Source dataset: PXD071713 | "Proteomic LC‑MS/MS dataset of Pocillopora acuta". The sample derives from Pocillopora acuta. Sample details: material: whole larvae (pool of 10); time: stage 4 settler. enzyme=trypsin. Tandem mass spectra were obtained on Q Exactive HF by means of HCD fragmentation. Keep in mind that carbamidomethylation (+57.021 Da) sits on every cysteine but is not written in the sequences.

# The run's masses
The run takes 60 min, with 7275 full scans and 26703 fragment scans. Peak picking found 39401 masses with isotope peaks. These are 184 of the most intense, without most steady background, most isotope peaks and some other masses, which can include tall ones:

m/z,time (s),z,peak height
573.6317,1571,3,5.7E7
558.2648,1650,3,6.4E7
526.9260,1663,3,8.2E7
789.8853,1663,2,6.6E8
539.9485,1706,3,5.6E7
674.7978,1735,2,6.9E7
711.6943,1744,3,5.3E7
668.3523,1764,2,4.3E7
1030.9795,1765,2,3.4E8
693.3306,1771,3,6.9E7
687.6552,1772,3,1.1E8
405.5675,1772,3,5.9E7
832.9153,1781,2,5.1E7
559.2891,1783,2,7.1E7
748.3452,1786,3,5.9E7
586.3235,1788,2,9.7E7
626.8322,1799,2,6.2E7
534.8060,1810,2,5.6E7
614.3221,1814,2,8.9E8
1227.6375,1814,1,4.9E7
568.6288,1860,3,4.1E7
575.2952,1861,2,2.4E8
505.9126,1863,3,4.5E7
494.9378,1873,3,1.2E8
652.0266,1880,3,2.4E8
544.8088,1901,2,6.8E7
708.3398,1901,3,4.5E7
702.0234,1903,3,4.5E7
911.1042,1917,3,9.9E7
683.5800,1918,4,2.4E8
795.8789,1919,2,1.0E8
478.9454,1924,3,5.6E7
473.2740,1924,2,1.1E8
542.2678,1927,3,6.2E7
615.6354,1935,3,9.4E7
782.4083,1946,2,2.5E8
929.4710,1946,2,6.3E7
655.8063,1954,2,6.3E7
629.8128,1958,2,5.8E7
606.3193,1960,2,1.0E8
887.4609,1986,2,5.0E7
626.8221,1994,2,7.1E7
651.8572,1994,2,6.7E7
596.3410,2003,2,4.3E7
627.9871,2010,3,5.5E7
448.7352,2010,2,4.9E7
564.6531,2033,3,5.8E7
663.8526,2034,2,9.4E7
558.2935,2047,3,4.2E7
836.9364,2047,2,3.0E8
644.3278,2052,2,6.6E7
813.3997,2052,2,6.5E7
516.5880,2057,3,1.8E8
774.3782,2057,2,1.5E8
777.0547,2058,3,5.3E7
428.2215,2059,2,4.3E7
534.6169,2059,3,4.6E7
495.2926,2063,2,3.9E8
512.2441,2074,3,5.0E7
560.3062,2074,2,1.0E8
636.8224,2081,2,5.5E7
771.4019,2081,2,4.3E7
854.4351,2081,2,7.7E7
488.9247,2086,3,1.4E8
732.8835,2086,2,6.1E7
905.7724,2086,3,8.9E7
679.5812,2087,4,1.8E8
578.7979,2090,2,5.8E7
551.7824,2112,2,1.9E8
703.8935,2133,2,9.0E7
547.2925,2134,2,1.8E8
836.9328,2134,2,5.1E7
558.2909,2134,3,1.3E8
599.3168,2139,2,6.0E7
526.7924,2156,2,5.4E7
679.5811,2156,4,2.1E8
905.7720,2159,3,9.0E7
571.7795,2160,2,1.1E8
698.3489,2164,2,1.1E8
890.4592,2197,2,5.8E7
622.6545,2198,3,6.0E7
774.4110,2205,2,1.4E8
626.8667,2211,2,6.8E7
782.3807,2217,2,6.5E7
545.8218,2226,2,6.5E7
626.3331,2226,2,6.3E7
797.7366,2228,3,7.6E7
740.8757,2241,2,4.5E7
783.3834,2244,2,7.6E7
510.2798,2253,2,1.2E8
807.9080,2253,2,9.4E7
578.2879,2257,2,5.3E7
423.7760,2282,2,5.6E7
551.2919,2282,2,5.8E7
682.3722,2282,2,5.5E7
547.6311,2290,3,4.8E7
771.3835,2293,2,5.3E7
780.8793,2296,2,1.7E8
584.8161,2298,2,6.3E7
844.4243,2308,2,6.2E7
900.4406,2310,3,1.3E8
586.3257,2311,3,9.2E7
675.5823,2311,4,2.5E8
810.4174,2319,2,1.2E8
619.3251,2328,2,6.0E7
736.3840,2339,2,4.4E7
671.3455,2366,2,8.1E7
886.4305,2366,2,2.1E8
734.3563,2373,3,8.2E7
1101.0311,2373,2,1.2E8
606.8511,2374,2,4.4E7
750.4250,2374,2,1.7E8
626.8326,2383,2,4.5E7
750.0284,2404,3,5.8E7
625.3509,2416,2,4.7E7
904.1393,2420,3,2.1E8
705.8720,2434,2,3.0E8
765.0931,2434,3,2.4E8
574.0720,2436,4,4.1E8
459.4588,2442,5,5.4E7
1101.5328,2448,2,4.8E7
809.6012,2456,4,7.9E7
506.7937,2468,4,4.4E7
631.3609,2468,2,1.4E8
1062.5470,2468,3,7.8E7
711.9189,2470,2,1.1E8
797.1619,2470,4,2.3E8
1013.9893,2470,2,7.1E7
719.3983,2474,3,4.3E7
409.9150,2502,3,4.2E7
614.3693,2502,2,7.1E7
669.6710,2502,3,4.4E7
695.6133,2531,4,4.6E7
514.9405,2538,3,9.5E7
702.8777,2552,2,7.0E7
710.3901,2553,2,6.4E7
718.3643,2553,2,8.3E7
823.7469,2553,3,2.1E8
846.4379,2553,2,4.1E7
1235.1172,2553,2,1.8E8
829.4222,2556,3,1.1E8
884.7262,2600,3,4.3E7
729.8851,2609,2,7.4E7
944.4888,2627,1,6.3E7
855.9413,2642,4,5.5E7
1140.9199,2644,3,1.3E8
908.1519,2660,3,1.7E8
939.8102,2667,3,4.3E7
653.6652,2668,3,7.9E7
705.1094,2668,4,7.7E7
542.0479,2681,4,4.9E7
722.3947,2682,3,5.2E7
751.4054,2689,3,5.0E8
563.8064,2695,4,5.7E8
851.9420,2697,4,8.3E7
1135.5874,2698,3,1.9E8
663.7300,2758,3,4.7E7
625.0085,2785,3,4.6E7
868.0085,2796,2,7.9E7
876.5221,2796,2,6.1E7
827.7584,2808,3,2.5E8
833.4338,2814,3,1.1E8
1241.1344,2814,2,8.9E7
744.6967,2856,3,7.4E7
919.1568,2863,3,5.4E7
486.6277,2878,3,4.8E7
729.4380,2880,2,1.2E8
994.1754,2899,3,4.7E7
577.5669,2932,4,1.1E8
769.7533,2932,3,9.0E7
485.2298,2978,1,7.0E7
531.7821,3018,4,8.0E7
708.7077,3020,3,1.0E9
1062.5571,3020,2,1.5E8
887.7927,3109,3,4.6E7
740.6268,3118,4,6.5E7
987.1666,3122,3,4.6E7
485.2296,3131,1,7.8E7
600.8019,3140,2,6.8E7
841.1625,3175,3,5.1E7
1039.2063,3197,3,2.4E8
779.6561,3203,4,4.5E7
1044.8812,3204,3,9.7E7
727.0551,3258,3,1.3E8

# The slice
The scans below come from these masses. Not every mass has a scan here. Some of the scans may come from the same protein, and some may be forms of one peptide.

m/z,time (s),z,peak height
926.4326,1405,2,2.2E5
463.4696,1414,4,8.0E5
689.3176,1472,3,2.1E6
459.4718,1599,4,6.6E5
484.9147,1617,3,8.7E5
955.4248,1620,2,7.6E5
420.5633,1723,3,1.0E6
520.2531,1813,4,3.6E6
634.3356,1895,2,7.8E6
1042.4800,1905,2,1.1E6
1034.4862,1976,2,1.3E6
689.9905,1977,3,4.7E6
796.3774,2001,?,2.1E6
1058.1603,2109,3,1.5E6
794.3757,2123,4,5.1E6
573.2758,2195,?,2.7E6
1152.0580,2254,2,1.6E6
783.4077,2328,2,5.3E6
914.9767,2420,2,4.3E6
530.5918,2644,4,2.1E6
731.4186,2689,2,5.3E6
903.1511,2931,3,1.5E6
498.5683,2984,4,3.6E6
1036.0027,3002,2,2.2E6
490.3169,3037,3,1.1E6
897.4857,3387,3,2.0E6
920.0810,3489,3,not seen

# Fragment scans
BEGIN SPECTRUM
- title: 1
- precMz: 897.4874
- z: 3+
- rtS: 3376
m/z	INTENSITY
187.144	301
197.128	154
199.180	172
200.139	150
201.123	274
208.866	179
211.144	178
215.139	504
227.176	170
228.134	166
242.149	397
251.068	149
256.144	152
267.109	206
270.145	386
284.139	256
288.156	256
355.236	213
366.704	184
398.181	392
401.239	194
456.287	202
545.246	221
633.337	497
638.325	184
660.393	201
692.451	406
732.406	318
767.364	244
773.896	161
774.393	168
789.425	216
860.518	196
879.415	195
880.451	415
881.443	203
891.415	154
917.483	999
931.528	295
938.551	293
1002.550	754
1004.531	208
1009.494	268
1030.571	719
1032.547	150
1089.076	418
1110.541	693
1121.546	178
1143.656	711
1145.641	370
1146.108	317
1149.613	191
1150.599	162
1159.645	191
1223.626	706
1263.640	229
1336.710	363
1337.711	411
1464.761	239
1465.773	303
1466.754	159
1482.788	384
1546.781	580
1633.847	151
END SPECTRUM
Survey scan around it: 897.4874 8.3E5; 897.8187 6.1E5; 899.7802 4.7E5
Fragment assignments:
660.39  y5
860.52  y7 +TV
931.53  y8 +A
1159.65  y10 +DL
1633.85  y14
1089.08  y19(2+)
288.16  b3 +SSL
401.24  b4 +L
880.45  b16(2+)
270.15  b3-H2O
Call: SSLLLSVEEVTNMKDLATVMILQR - probable
Looks chimeric with: HEPVGIVGQIIPWNFPLLM(ox)QAWK [z=3] - b2 267.11, b6 633.34, b7 732.41, b8 789.43, b9 917.48, y8 1002.55, b10 1030.57, b11 1143.66, y9 1149.61, y12 1546.78

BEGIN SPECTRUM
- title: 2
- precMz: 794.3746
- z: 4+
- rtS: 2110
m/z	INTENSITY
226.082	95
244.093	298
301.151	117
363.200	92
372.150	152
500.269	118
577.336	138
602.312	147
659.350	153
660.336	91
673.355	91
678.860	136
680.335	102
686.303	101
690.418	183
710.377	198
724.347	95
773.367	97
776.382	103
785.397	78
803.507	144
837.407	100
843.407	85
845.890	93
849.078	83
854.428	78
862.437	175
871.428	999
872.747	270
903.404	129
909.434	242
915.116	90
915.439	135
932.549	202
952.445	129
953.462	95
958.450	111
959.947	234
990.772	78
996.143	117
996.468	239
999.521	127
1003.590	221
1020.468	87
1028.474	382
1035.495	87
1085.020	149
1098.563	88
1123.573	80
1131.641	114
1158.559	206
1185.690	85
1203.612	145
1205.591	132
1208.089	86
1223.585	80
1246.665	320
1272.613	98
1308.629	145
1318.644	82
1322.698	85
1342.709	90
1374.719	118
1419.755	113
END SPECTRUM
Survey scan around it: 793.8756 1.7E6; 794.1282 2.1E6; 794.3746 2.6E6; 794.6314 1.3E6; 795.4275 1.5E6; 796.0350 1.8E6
Fragment assignments:
659.35  y5
871.43  y7 +PD
999.52  y8 +K
500.27  y8(2+)
1203.61  y10 +GF
602.31  y10(2+)
1318.64  y11 +D
724.35  y12(2+) +E
845.89  y14(2+) +NE
903.40  y15(2+) +D
959.95  y16(2+) +L
1028.47  y17(2+) +H
1085.02  y18(2+) +L
1158.56  y19(2+) +F
1208.09  y20(2+) +V
1272.61  y21(2+) +E
915.12  y23(3+) +QA
996.14  y25(3+) +NE
301.15  b3 +SVN
372.15  internal NEQ
Call: SVNEQAEVFLHLDNEEDGFKPDENQIR as its M+2 isotope - likely / SVNEQ(deam)AEVFLHLDNEEDGFKPDENQIR as its M+1 isotope - unlikely / SVN(deam)EQAEVFLHLDNEEDGFKPDENQIR as its M+1 isotope - unlikely
Either deamidation, or the instrument picked a heavier isotope.

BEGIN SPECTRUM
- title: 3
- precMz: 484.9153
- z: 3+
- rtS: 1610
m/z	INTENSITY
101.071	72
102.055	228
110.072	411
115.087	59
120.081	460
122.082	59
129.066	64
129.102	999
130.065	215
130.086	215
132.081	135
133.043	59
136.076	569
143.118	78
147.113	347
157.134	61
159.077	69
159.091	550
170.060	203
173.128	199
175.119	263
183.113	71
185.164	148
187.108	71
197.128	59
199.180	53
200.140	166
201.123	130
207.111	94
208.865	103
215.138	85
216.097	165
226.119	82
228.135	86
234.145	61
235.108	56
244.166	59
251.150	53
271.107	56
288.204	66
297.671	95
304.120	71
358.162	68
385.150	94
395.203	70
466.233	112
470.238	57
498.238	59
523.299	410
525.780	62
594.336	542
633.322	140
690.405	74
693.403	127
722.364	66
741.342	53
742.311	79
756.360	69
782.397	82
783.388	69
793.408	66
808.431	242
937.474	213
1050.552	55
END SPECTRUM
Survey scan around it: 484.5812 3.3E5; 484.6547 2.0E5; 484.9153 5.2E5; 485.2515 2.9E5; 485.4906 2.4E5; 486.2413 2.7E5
Fragment assignments:
147.11  y1 +K
523.30  y4 +GYR
594.34  y5 +A
297.67  y5(2+)
693.40  y6 +V
808.43  y7 +D
937.47  y8 +E
1050.55  y9 +L
525.78  y9(2+)
633.32  y11(2+) +TN
129.10  y1-H2O
130.09  y1-NH3
385.15  b3-NH3
498.24  b4-NH3
742.31  b6-NH3
228.14  internal VAG
358.16  internal LED
102.06  Imm-E
136.08  Imm-Y
159.09  Imm-W
Call: WTNLEDVAGYRK as its M+1 isotope - confident

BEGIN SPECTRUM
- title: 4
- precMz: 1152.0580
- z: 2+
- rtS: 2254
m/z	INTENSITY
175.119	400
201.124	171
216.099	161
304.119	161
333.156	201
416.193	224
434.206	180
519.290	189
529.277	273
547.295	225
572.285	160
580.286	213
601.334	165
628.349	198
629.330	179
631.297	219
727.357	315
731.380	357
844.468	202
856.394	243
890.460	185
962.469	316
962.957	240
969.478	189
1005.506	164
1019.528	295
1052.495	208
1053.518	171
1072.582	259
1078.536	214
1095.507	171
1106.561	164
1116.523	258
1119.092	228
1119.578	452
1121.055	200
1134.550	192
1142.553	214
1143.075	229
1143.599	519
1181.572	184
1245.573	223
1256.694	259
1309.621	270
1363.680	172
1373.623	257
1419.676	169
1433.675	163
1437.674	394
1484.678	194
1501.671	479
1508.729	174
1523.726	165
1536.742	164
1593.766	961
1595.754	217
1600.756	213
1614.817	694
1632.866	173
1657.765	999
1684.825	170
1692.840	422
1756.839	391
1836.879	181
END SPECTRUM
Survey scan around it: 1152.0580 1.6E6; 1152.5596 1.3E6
Fragment assignments:
175.12  y1 +R
580.29  y4 +NQY
727.36  y5 +F
856.39  y6 +E
969.48  y7 +L
1116.52  y8 +M(ox)
1245.57  y9 +E
1373.62  y10 +Q
1501.67  y11 +Q
1600.76  y12 +V
1657.77  y13 +G
1756.84  y14 +V
1078.54  y18(2+)
333.16  b3 +FAN
434.21  b4 +T
547.30  b5 +L
1181.57  y9-CH4SO
1309.62  y10-CH4SO
1437.67  y11-CH4SO
1536.74  y12-CH4SO
1593.77  y13-CH4SO
1692.84  y14-CH4SO
416.19  b4-H2O
529.28  b5-H2O
628.35  b6-H2O
629.33  b6-NH3
1143.08  prec-H2O(2+)
Call: FANTLVGVQQEM(ox)LEFNQYR - confident

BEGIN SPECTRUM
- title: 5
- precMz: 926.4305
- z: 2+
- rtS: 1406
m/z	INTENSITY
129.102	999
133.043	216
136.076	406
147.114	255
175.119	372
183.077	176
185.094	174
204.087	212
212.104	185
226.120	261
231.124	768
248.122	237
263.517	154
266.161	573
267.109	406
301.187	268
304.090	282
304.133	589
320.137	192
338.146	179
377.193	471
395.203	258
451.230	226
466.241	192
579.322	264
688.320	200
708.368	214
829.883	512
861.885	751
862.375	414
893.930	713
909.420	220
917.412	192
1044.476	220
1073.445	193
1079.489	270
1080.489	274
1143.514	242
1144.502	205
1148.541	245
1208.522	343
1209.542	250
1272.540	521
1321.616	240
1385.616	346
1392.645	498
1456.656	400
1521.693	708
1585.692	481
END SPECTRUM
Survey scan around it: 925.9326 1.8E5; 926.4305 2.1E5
Fragment assignments:
175.12  y1 +R
1272.54  y10
1385.62  y11 +I
1456.66  y12 +A
1585.69  y13 +E
861.89  y14(2+) +H
266.16  b2 +KH
395.20  b3 +E
466.24  b4 +A
579.32  b5 +I
708.37  b6 +E
909.42  y7-H2O
829.88  y14-CH4SO(2+)
377.19  b3-H2O
893.93  prec-CH4SO(2+)
917.41  prec-NH3(2+)
320.14  internal HEA-H2O
338.15  internal HEA
451.23  internal HEAI
136.08  Imm-Y
Call: KHEAIETDIM(ox)AYEER as its M+1 isotope - confident

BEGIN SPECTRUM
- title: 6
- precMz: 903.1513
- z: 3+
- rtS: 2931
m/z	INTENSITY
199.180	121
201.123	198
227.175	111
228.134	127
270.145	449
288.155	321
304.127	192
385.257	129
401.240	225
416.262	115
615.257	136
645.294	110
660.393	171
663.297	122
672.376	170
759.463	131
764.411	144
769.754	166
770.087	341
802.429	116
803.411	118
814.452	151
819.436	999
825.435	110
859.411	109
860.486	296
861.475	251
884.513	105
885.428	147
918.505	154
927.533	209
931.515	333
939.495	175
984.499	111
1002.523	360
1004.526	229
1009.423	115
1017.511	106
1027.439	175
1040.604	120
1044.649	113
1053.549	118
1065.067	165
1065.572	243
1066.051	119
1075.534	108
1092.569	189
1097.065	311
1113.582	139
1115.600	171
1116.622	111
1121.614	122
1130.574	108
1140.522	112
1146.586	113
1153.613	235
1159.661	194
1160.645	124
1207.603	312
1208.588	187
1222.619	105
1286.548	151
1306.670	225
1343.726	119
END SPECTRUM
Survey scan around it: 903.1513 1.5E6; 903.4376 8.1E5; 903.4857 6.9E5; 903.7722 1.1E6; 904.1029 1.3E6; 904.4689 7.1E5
Fragment assignments:
416.26  y3 +LQR
660.39  y5 +MI
759.46  y6 +V
860.49  y7 +T
1159.66  y10 +DLA
825.44  y14(2+)
939.50  y16(2+) +EV
1053.55  y18(2+) +VE
1097.07  y19(2+) +S
1153.61  y20(2+) +L
288.16  b3 +SSL
401.24  b4 +L
1065.07  y19-CH4SO(2+)
1121.61  y20-CH4SO(2+)
270.15  b3-H2O
1065.57  y19-CH4SO(2+) M+1
Call: SSLLLSVEEVTNM(ox)KDLATVMILQR as its M+1 isotope - probable

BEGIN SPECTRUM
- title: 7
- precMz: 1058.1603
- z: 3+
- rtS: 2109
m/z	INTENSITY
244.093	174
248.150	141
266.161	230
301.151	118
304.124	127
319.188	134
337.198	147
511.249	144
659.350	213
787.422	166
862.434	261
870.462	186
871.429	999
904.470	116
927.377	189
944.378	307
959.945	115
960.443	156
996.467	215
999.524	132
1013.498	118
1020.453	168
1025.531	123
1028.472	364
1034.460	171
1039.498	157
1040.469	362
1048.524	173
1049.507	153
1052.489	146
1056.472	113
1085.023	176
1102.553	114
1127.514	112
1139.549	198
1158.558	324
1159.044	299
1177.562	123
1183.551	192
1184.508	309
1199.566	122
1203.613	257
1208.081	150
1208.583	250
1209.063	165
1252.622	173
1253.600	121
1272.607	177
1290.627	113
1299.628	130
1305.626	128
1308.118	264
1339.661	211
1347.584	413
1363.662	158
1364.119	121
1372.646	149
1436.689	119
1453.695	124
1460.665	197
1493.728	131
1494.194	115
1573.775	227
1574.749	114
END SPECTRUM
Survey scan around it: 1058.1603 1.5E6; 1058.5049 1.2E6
Fragment assignments:
659.35  y5
871.43  y7 +PD
999.52  y8 +K
1203.61  y10 +GF
959.95  y16(2+)
1028.47  y17(2+) +H
1085.02  y18(2+) +L
1158.56  y19(2+) +F
1208.08  y20(2+) +V
1272.61  y21(2+) +E
1308.12  y22(2+) +A
1436.69  y24(2+) +EQ
301.15  b3 +SVN
1199.57  y20-NH3(2+)
1299.63  y22-NH3(2+)
1052.49  prec-NH3(3+)
960.44  y16(2+) M+1
1208.58  y20(2+) M+1
Call: SVNEQAEVFLHLDNEEDGFKPDENQIR - probable

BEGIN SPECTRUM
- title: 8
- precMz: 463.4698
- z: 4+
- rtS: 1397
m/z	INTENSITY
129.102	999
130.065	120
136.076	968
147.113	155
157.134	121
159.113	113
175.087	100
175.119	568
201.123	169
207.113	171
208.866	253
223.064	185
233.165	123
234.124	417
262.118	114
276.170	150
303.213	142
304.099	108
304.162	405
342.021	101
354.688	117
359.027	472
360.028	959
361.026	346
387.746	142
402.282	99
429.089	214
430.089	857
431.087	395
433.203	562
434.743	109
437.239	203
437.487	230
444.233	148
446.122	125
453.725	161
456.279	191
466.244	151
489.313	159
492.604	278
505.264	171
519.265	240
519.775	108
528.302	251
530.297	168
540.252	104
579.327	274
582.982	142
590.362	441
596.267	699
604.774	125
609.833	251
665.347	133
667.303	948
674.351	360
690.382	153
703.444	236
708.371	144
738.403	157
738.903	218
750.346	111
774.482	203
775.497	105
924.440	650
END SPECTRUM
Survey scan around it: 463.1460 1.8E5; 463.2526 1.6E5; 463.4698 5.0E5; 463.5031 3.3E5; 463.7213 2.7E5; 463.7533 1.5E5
Fragment assignments:
175.12  y1 +R
304.16  y2 +E
433.20  y3 +E
596.27  y4 +Y
667.30  y5 +A
466.24  b4
579.33  b5 +I
708.37  b6 +E
354.69  b6(2+)
924.44  b8 +TD
519.27  b9(2+) +I
750.35  y6-CH4SO
136.08  Imm-Y
Call: KHEAIETDIM(ox)AYEER - confident
Looks chimeric with: NFLKEYGSHAITSVKR [z=4] - b2 262.12, y2 303.21, y3 402.28, y4 489.31, y5 590.36, y6 703.44, y7 774.48

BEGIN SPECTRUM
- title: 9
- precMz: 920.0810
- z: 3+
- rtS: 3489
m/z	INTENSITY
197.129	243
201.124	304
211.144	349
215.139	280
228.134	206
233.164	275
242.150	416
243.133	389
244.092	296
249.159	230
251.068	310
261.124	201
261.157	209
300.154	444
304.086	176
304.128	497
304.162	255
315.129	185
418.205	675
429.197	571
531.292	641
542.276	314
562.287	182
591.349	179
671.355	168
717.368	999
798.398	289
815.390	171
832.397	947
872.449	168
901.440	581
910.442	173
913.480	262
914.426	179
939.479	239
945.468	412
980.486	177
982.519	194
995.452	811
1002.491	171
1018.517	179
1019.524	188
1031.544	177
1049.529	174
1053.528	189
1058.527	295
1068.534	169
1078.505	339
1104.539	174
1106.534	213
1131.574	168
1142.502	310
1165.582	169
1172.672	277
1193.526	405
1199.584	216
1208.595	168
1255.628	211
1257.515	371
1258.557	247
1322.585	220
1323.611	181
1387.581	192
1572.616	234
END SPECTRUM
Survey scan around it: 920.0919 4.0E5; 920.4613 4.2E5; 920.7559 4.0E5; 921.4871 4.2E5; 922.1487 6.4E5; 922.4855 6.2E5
Fragment assignments:
304.16  y2 +ER
418.21  y3 +N
531.29  y4 +L
717.37  y5 +W
832.40  y6 +D
995.45  y7 +Y
1572.62  y12
300.15  b3 +DAL
429.20  b4 +E
542.28  b5 +L
798.40  b7 +QQ
945.47  b8 +F
Call: DALELQQFIQDSEDMYDWLNER - confident

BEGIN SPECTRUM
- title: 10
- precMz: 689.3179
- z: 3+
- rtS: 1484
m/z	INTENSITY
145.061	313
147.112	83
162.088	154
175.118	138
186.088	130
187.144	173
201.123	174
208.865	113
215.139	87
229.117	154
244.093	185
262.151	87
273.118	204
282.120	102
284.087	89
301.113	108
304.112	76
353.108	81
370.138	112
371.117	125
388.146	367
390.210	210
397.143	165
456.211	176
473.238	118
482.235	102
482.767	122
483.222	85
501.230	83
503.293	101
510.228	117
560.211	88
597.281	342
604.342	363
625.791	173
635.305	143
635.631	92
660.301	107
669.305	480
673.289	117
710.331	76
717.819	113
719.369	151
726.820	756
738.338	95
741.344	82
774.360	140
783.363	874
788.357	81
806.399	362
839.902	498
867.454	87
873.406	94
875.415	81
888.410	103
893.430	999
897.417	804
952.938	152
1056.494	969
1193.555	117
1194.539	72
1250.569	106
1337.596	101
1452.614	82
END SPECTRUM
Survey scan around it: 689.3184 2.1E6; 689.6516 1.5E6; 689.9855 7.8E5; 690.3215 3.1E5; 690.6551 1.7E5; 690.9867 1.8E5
Fragment assignments:
175.12  y1 +R
262.15  y2 +S
390.21  y3 +Q
503.29  y4 +I
604.34  y5 +T
719.37  y6 +D
806.40  y7 +S
893.43  y8 +S
1056.49  y9 +Y
1193.56  y10 +H
597.28  y10(2+)
1250.57  y11 +G
625.79  y11(2+)
1337.60  y12 +S
669.31  y12(2+)
726.82  y13(2+) +D
783.36  y14(2+) +L
839.90  y15(2+) +L
897.42  y16(2+) +D
145.06  b2 +SG
273.12  b3 +Q
388.15  b4 +D
501.23  b5 +L
875.42  y8-H2O
660.30  y12-H2O(2+)
717.82  y13-H2O(2+)
774.36  y14-H2O(2+)
888.41  y16-H2O(2+)
952.94  y17-NH3(2+)
370.14  b4-H2O
371.12  b4-NH3
483.22  b5-H2O
473.24  a5
186.09  internal GQ
187.14  internal TI-CO
201.12  internal DL-CO
215.14  internal TI
229.12  internal DL
244.09  internal QD
282.12  internal SGH
301.11  internal GQD
304.11  internal SDT
397.14  internal DSGH
Call: SGQDLLDSGHYSSDTIQSR - confident

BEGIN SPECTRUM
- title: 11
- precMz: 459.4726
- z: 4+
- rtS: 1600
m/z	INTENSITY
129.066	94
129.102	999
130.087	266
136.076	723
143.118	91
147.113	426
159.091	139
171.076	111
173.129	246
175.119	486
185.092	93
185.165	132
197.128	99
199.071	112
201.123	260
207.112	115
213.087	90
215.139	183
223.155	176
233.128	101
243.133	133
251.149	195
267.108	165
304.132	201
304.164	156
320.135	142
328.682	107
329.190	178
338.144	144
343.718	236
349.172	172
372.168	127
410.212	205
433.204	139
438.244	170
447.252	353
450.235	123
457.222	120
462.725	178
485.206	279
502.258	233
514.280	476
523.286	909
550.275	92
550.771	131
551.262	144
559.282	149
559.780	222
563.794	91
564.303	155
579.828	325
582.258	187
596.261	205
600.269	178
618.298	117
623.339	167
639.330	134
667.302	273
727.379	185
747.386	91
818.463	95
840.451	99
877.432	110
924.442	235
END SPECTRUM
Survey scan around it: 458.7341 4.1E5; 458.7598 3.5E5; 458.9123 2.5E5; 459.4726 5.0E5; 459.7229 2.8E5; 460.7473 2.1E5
Relative to scan 8, this peptide measures about 15.99 Da lighter. Recurring here: scan 8's b8, y1, y2, y3, y4 and y5.
Fragment assignments:
175.12  y1 +R
304.16  y2 +E
433.20  y3 +E
596.26  y4 +Y
667.30  y5 +A
924.44  b8
462.73  b8(2+)
136.08  Imm-Y
Call: KHEAIETDIMAYEER - probable

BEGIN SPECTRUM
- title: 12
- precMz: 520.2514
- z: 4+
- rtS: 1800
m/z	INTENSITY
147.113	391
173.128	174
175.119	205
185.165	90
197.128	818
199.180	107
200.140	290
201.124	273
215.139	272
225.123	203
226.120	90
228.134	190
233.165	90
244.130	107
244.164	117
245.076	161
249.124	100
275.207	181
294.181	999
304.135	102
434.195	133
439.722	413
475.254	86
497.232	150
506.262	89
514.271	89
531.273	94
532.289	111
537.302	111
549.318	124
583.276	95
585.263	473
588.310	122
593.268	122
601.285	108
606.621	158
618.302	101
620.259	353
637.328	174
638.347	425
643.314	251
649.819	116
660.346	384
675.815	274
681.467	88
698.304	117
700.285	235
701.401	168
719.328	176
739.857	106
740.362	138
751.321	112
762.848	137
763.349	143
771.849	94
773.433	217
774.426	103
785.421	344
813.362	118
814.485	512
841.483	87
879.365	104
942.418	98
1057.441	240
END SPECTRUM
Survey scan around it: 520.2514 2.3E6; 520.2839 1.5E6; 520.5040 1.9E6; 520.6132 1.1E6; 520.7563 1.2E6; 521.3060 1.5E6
Fragment assignments:
147.11  y1 +K
294.18  y2 +F
506.26  y4 +PD
439.72  y7(2+) +SRE
497.23  y8(2+) +D
618.30  y10(2+) +EI
675.82  y11(2+) +D
739.86  y12(2+) +K
531.27  y13(3+) +L
225.12  b2-H2O
215.14  a2
740.36  y12(2+) M+1
Call: ELEDLKDEIDSREPDFK - confident

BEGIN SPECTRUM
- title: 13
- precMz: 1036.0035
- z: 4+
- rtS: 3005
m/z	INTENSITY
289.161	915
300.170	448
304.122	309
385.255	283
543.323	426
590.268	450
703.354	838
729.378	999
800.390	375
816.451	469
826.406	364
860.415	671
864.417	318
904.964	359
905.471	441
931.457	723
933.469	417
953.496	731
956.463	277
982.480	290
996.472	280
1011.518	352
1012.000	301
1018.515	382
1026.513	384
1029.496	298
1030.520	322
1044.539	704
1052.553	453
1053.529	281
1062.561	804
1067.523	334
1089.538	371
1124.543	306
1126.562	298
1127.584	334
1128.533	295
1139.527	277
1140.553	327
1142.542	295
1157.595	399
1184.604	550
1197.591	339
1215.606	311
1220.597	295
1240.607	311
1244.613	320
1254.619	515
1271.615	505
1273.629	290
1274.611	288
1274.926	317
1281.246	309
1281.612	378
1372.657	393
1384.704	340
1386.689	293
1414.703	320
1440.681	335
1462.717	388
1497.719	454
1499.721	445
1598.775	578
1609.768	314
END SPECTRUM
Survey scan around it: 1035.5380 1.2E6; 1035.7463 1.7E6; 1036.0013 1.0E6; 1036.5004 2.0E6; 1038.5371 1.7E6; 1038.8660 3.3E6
Fragment assignments:
289.16  y2 +NR
590.27  y4 +WD
703.35  y5 +L
816.45  y6 +I
953.50  y7 +H
1052.55  y8 +V
1254.62  y10 +SD
1440.68  y11 +W
1497.72  y12 +G
1598.78  y13 +T
864.42  y14(2+) +E
1220.60  y20(2+)
1384.70  y23(2+) +SLK
300.17  b2 +WI
1026.51  b17-H2O(2+)
1197.59  b20-H2O(2+)
Call: WIQDESDLQQQSLKEQLDNLETGWSDVHILWDNR as its M+2 isotope - likely

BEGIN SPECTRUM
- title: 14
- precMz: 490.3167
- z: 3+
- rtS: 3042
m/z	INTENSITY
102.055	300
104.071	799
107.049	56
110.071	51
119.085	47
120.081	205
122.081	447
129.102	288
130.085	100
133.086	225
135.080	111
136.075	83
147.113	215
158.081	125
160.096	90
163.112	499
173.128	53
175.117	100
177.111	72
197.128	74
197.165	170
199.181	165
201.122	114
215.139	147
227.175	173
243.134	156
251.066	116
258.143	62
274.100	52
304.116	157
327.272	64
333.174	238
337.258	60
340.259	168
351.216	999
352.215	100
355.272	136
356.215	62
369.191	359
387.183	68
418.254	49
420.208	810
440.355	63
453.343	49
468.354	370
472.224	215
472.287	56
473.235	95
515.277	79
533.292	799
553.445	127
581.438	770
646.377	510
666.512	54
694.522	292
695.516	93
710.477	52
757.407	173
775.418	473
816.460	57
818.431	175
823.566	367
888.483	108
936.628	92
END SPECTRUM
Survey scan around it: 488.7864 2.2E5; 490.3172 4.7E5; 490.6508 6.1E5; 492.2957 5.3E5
Fragment assignments:
147.11  y1 +K
333.17  y3 +GE
420.21  y4 +S
533.29  y5 +L
646.38  y6 +I
775.42  y7 +E
355.27  b3 +KLI
468.35  b4 +L
581.44  b5 +L
694.52  b6 +L
823.57  b7 +E
129.10  y1-H2O
130.09  y1-NH3
258.14  y2-H2O
515.28  y5-H2O
757.41  y7-H2O
337.26  b3-H2O
327.27  a3
553.45  a5
173.13  internal LS-CO
199.18  internal LI-CO
201.12  internal LS
215.14  internal LE-CO
227.18  internal LI
243.13  internal LE
274.10  internal SGE
340.26  internal LIL
356.22  internal LLE
453.34  internal LILL
102.06  Imm-E
Call: KLILLLEILSGEK - confident

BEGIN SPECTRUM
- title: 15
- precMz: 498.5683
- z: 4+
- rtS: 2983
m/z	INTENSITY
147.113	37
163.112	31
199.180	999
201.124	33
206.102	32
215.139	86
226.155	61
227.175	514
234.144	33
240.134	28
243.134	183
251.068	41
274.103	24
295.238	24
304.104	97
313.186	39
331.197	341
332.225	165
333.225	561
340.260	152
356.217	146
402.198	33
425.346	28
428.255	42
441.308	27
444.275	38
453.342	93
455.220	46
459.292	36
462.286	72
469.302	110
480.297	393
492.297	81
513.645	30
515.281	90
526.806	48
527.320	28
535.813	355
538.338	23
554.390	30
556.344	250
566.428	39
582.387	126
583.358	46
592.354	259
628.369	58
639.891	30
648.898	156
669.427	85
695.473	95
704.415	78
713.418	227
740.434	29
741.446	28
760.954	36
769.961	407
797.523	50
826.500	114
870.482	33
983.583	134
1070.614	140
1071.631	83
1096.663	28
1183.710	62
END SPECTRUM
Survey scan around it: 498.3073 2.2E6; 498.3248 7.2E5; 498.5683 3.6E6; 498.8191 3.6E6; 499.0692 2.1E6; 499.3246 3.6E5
Fragment assignments:
147.11  y1 +K
234.14  y2 +S
331.20  y3 +P
459.29  y4 +K
556.34  y5 +P
669.43  y6 +L
797.52  y7 +K
983.58  y9 +GE
492.30  y9(2+)
1070.61  y10 +S
535.81  y10(2+)
1183.71  y11 +L
592.35  y11(2+)
648.90  y12(2+) +I
713.42  y13(2+) +E
769.96  y14(2+) +L
513.65  y14(3+)
826.50  y15(2+) +L
227.18  b2 +LI
340.26  b3 +L
453.34  b4 +L
566.43  b5 +L
695.47  b6 +E
313.19  y3-H2O
538.34  y5-H2O
526.81  y10-H2O(2+)
583.36  y11-H2O(2+)
639.89  y12-H2O(2+)
704.42  y13-H2O(2+)
760.95  y14-H2O(2+)
199.18  a2
425.35  a4
201.12  internal LS
215.14  internal LE-CO
226.16  internal PK
243.13  internal LE
274.10  internal SGE
356.22  internal LLE
402.20  internal SGEK
469.30  internal LLLE
Call: LILLLEILSGEKLPKPSK - confident

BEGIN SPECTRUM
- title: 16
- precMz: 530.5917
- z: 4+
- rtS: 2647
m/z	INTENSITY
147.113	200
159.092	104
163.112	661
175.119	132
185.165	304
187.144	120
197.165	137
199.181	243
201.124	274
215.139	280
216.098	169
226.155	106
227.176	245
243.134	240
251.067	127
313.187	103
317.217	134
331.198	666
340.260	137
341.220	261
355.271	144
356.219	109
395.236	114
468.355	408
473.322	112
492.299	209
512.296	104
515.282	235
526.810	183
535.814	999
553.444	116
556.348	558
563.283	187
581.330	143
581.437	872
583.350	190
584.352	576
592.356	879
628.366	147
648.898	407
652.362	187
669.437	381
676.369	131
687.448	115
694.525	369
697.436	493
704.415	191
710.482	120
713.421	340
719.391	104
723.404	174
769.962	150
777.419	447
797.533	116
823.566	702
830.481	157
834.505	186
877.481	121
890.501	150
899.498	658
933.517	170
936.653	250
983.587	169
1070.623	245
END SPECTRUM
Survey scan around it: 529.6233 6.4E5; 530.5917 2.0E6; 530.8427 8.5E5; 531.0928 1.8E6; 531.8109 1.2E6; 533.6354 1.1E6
Relative to scan 15, the neutral mass is about 128.09 Da heavier. Recurring here: that scan's y9, y9(2+), y10, y10(2+), y11(2+), y12(2+), y13(2+) and y14(2+). Moved by the same mass: scan 15's b2 to 355.27 (b3 here), b3 to 468.36 (b4 here), b4 to 581.44 (b5 here), b5 to 694.53 (b6 here), b6 to 823.57 (b7 here).
Fragment assignments:
147.11  y1 +K
331.20  y3 +PS
556.35  y5 +PK
669.44  y6 +L
797.53  y7 +K
983.59  y9 +GE
492.30  y9(2+)
1070.62  y10 +S
535.81  y10(2+)
592.36  y11(2+) +L
648.90  y12(2+) +I
713.42  y13(2+) +E
769.96  y14(2+) +L
355.27  b3 +KLI
468.36  b4 +L
581.44  b5 +L
694.53  b6 +L
823.57  b7 +E
936.65  b8 +I
313.19  y3-H2O
526.81  y10-H2O(2+)
583.35  y11-H2O(2+)
704.42  y13-H2O(2+)
553.44  a5
199.18  internal LI-CO
201.12  internal LS
215.14  internal LE-CO
226.16  internal PK
227.18  internal LI
243.13  internal LE
340.26  internal LIL
356.22  internal LLE
Call: KLILLLEILSGEKLPKPSK - confident

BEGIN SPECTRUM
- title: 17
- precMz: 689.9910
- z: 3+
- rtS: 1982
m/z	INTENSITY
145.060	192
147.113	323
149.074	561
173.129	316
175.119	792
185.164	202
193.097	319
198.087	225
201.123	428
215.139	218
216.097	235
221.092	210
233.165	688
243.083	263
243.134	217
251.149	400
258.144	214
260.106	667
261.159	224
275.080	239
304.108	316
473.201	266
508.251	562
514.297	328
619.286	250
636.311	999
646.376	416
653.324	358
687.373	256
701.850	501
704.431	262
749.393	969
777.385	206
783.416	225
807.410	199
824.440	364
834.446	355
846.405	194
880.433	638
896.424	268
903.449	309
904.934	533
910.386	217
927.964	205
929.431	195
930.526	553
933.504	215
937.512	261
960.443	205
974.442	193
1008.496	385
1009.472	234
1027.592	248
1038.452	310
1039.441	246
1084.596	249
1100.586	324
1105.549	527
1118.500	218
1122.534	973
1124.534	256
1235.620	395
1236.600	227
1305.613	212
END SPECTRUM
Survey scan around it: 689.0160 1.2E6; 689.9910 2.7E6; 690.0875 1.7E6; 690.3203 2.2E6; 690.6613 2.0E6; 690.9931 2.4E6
Fragment assignments:
175.12  y1 +R
508.25  y4 +FAD
636.31  y5 +Q
749.39  y6 +I
880.43  y7 +M
1008.50  y8 +Q
1122.53  y9 +N
1235.62  y10 +I
904.93  y15(2+)
260.11  b2 +MQ
619.29  y5-NH3
896.42  y15-NH3(2+)
960.44  y16-NH3(2+)
243.08  b2-NH3
473.20  internal NDDK
Call: MQTNDDKINQMIQFADR - confident

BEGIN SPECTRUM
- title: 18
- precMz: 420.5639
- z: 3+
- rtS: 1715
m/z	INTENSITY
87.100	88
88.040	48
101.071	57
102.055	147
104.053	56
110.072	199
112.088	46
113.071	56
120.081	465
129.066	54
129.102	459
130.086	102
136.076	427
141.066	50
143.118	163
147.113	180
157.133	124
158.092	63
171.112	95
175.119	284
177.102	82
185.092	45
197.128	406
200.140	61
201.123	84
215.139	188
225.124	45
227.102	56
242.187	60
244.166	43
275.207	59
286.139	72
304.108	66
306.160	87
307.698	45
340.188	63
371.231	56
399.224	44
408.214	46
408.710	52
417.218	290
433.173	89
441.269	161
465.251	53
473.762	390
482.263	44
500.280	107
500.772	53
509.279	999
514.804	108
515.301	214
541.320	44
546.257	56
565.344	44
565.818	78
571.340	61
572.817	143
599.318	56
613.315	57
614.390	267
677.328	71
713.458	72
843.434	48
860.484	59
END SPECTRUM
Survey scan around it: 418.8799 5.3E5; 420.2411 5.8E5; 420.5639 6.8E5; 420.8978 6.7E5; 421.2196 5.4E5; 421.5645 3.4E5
Fragment assignments:
175.12  y1 +R
306.16  y2 +M
677.33  y5 +EEL
417.22  y6(2+) +R
473.76  y7(2+) +L
509.28  y8(2+) +A
565.82  y9(2+) +L
158.09  y1-NH3
408.21  y6-H2O(2+)
465.25  y7-NH3(2+)
225.12  b2-H2O
565.34  b5-H2O
102.06  a1
215.14  a2
104.05  Imm-M
112.09  Imm-R-NH3
Call: ELALREELMR - confident
Looks chimeric with: LGDIM(ox)VPELKK [z=3] - y1 147.11, b2 171.11, y2 275.21, b3 286.14, b4 399.22, b5 546.26, y5 614.39, y6 713.46

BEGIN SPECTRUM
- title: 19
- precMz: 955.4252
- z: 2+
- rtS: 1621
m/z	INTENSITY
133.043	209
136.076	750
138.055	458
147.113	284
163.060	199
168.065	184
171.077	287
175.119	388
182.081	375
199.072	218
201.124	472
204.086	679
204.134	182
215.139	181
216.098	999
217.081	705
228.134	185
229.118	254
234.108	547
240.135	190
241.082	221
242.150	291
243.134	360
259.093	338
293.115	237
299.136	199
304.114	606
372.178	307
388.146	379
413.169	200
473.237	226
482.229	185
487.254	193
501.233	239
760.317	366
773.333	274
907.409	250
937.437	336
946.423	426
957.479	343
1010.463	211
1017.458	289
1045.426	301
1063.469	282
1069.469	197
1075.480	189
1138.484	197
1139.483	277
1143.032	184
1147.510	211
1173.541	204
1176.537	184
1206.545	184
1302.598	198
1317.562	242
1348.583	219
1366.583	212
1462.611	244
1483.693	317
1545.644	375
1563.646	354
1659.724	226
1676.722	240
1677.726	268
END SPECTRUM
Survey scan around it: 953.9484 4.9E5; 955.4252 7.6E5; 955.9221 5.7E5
Relative to scan 10, this peptide measures about 156.10 Da lighter. The peaks in common include scan 10's b4 and b5. Shifted by that mass: that scan's y3 to 234.11 (y2 here).
Fragment assignments:
234.11  y2 +QS
388.15  b4
501.23  b5 +L
1010.46  b10
1173.54  b11 +Y
1462.61  b14 +SSD
1563.65  b15 +T
1676.72  b16 +I
216.10  y2-H2O
217.08  y2-NH3
1545.64  b15-H2O
773.33  b15-H2O(2+)
1659.72  b16-NH3
473.24  a5
946.42  prec-H2O(2+)
304.11  internal SDT
136.08  Imm-Y
1677.73  b16 M+1
Call: SGQDLLDSGHYSSDTIQS - probable

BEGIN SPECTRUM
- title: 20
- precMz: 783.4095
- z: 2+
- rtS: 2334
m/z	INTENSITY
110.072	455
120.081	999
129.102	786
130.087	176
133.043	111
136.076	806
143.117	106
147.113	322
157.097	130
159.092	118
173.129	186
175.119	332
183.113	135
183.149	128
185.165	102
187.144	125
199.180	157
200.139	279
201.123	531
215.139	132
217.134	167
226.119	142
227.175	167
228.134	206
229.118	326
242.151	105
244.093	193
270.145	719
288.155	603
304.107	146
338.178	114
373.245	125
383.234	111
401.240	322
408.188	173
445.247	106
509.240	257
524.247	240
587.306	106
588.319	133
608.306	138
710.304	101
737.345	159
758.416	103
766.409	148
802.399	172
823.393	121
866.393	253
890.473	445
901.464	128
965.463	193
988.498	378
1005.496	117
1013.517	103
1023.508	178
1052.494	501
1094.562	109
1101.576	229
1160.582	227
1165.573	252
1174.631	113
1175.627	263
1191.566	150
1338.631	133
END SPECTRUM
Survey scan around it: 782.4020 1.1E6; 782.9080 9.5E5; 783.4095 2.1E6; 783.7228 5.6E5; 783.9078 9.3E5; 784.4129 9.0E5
Fragment assignments:
147.11  y1 +K
408.19  y3 +NM(ox)
509.24  y4 +T
608.31  y5 +V
737.35  y6 +E
866.39  y7 +E
965.46  y8 +V
1052.49  y9 +S
1165.57  y10 +L
288.16  b3 +SSL
401.24  b4 +L
129.10  y1-H2O
130.09  y1-NH3
802.40  y7-CH4SO
901.46  y8-CH4SO
988.50  y9-CH4SO
1101.58  y10-CH4SO
270.15  b3-H2O
383.23  b4-H2O
373.25  a4
Call: SSLLLSVEEVTNM(ox)K - probable

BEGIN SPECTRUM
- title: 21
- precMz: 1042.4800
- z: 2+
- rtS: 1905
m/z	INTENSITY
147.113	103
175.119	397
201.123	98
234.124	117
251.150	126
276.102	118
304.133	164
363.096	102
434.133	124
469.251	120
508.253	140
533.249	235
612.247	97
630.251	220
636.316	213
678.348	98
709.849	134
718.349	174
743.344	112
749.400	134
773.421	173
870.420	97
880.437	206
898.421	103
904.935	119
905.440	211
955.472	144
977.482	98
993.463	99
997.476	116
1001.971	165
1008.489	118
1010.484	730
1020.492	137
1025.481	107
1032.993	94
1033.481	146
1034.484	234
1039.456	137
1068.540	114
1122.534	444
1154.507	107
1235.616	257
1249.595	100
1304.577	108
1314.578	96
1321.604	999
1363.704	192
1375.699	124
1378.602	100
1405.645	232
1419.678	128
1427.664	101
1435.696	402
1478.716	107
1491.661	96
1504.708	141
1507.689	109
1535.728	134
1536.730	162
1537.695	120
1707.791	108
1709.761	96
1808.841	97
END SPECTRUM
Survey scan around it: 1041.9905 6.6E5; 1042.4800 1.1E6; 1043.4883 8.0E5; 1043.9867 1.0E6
Relative to scan 17, the neutral mass is about 15.99 Da heavier. The peaks in common include scan 17's y4, y5, y6, y7, y8, y9, y10 and y15(2+). Moved by the same mass: that scan's b2 to 276.10.
Fragment assignments:
175.12  y1 +R
508.25  y4 +FAD
636.32  y5 +Q
749.40  y6 +I
880.44  y7 +M
1008.49  y8 +Q
1122.53  y9 +N
1235.62  y10 +I
1363.70  y11 +K
1478.72  y12 +D
1707.79  y14 +ND
1808.84  y15 +T
904.94  y15(2+)
276.10  b2 +M(ox)Q
898.42  b8-CH4SO
1010.48  prec-CH4SO(2+)
1033.48  prec-H2O(2+)
905.44  y15(2+) M+1
Call: M(ox)QTNDDKINQMIQFADR - confident

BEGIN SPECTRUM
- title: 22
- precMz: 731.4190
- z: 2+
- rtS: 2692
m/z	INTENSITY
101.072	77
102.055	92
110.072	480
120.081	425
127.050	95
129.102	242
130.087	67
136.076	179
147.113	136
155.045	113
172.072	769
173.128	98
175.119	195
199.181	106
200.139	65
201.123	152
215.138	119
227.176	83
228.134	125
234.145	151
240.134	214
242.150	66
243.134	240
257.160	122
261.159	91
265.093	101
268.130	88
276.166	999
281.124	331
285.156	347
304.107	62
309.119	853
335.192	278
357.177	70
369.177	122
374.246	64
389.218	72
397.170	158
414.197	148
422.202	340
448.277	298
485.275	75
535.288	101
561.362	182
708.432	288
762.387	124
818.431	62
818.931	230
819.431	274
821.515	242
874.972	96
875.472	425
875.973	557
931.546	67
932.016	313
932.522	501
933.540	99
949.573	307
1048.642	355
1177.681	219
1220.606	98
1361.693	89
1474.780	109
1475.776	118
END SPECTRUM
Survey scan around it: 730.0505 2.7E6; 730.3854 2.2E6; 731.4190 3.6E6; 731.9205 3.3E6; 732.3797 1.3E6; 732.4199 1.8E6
Fragment assignments:
147.11  y1 +K
234.15  y2 +S
335.19  y3 +T
448.28  y4 +L
561.36  y5 +I
708.43  y6 +F
821.52  y7 +L
949.57  y8 +Q
1048.64  y9 +V
1177.68  y10 +E
172.07  b2 +GN
285.16  b3 +L
414.20  b4 +E
129.10  y1-H2O
130.09  y1-NH3
155.05  b2-NH3
268.13  b3-NH3
397.17  b4-NH3
257.16  a3
357.18  internal NLE
374.25  internal LFI
389.22  internal QLF
101.07  Imm-Q
102.06  Imm-E
120.08  Imm-F
Call: GNLEVQLFILTSK - confident

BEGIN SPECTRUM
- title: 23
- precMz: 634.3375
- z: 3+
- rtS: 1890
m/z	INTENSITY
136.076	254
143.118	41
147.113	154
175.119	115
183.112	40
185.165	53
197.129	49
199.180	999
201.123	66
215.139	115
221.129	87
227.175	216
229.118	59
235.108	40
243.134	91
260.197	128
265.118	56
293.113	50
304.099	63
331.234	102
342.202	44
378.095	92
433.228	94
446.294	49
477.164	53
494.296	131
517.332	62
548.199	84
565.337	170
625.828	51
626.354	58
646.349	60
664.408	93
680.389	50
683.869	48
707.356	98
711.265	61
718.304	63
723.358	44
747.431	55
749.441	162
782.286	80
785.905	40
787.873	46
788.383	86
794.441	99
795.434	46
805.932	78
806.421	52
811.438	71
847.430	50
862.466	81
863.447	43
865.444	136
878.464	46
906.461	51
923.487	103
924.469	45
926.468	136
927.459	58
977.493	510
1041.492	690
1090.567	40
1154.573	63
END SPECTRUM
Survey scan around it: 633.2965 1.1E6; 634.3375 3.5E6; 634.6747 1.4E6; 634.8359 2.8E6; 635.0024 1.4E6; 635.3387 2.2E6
Fragment assignments:
147.11  y1 +K
260.20  y2 +I
446.29  y4 +SV
517.33  y5 +A
680.39  y6 +Y
794.44  y7 +N
923.49  y8 +E
865.44  b7
433.23  b7(2+)
215.14  y4-NH3(2+)
906.46  y8-NH3
847.43  b7-H2O
136.08  Imm-Y
Call: HKIIEEDIENYASVIK - confident

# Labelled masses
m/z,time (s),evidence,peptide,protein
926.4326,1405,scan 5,KHEAIETDIM(ox)AYEER as its M+1 isotope,Spectrin beta chain (A0AAU9X0S5)
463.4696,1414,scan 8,KHEAIETDIM(ox)AYEER,Spectrin beta chain (A0AAU9X0S5)
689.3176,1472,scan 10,SGQDLLDSGHYSSDTIQSR,Spectrin beta chain (A0AAU9X0S5)
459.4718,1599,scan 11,KHEAIETDIMAYEER,Spectrin beta chain (A0AAU9X0S5)
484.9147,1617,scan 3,WTNLEDVAGYRK as its M+1 isotope,Spectrin beta chain (A0AAU9X0S5)
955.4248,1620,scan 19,SGQDLLDSGHYSSDTIQS,Spectrin beta chain (A0AAU9X0S5)
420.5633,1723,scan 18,ELALREELMR,Spectrin beta chain (A0AAU9X0S5)
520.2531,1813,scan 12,ELEDLKDEIDSREPDFK,Spectrin beta chain (A0AAU9X0S5)
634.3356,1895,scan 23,HKIIEEDIENYASVIK,Spectrin beta chain (A0AAU9X0S5)
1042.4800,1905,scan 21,M(ox)QTNDDKINQMIQFADR,Spectrin beta chain (A0AAU9X0S5)
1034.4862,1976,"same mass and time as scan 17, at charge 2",MQTNDDKINQMIQFADR,Spectrin beta chain (A0AAU9X0S5)
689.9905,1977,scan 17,MQTNDDKINQMIQFADR,Spectrin beta chain (A0AAU9X0S5)
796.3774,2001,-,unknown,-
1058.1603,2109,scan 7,SVNEQAEVFLHLDNEEDGFKPDENQIR,Spectrin beta chain (A0AAU9X0S5)
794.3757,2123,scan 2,SVNEQAEVFLHLDNEEDGFKPDENQIR as its M+2 isotope (uncertain),Spectrin beta chain (A0AAU9X0S5)
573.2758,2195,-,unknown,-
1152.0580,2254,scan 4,FANTLVGVQQEM(ox)LEFNQYR,Spectrin beta chain (A0AAU9X0S5)
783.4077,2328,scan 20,SSLLLSVEEVTNM(ox)K,Spectrin beta chain (A0AAU9X0S5)
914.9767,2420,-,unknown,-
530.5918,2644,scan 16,KLILLLEILSGEKLPKPSK,Spectrin beta chain (A0AAU9X0S5)
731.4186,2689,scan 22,GNLEVQLFILTSK,Spectrin beta chain (A0AAU9X0S5)
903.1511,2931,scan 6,SSLLLSVEEVTNM(ox)KDLATVMILQR as its M+1 isotope,Spectrin beta chain (A0AAU9X0S5)
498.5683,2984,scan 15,LILLLEILSGEKLPKPSK,Spectrin beta chain (A0AAU9X0S5)
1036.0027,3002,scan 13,WIQDESDLQQQSLKEQLDNLETGWSDVHILWDNR as its M+2 isotope (uncertain),"Spectrin beta chain (A0AAU9X0S5), if the peptide is right"
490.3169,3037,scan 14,KLILLLEILSGEK,Spectrin beta chain (A0AAU9X0S5)
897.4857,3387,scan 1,SSLLLSVEEVTNMKDLATVMILQR,Spectrin beta chain (A0AAU9X0S5)
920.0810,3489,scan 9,DALELQQFIQDSEDMYDWLNER,Spectrin beta chain (A0AAU9X0S5)

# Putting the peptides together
- Scans 1, 2, 3, 4, 5, 6, 7, 8, 9, 10, 11, 12, 14, 15, 16, 17, 18, 19, 20, 21, 22 and 23: 17 peptides of Spectrin beta chain (PMEA_00014507, A0AAU9X0S5, Pocillopora meandrina). These scans cover residues 121-139, 363-381, 393-405, 440-449, 496-510, 619-645, 735-753, 761-772, 821-836, 1013-1036, 1145-1161, 1260-1276 and 1342-1363 of its 2393 residues. Scan 13 may belong here too.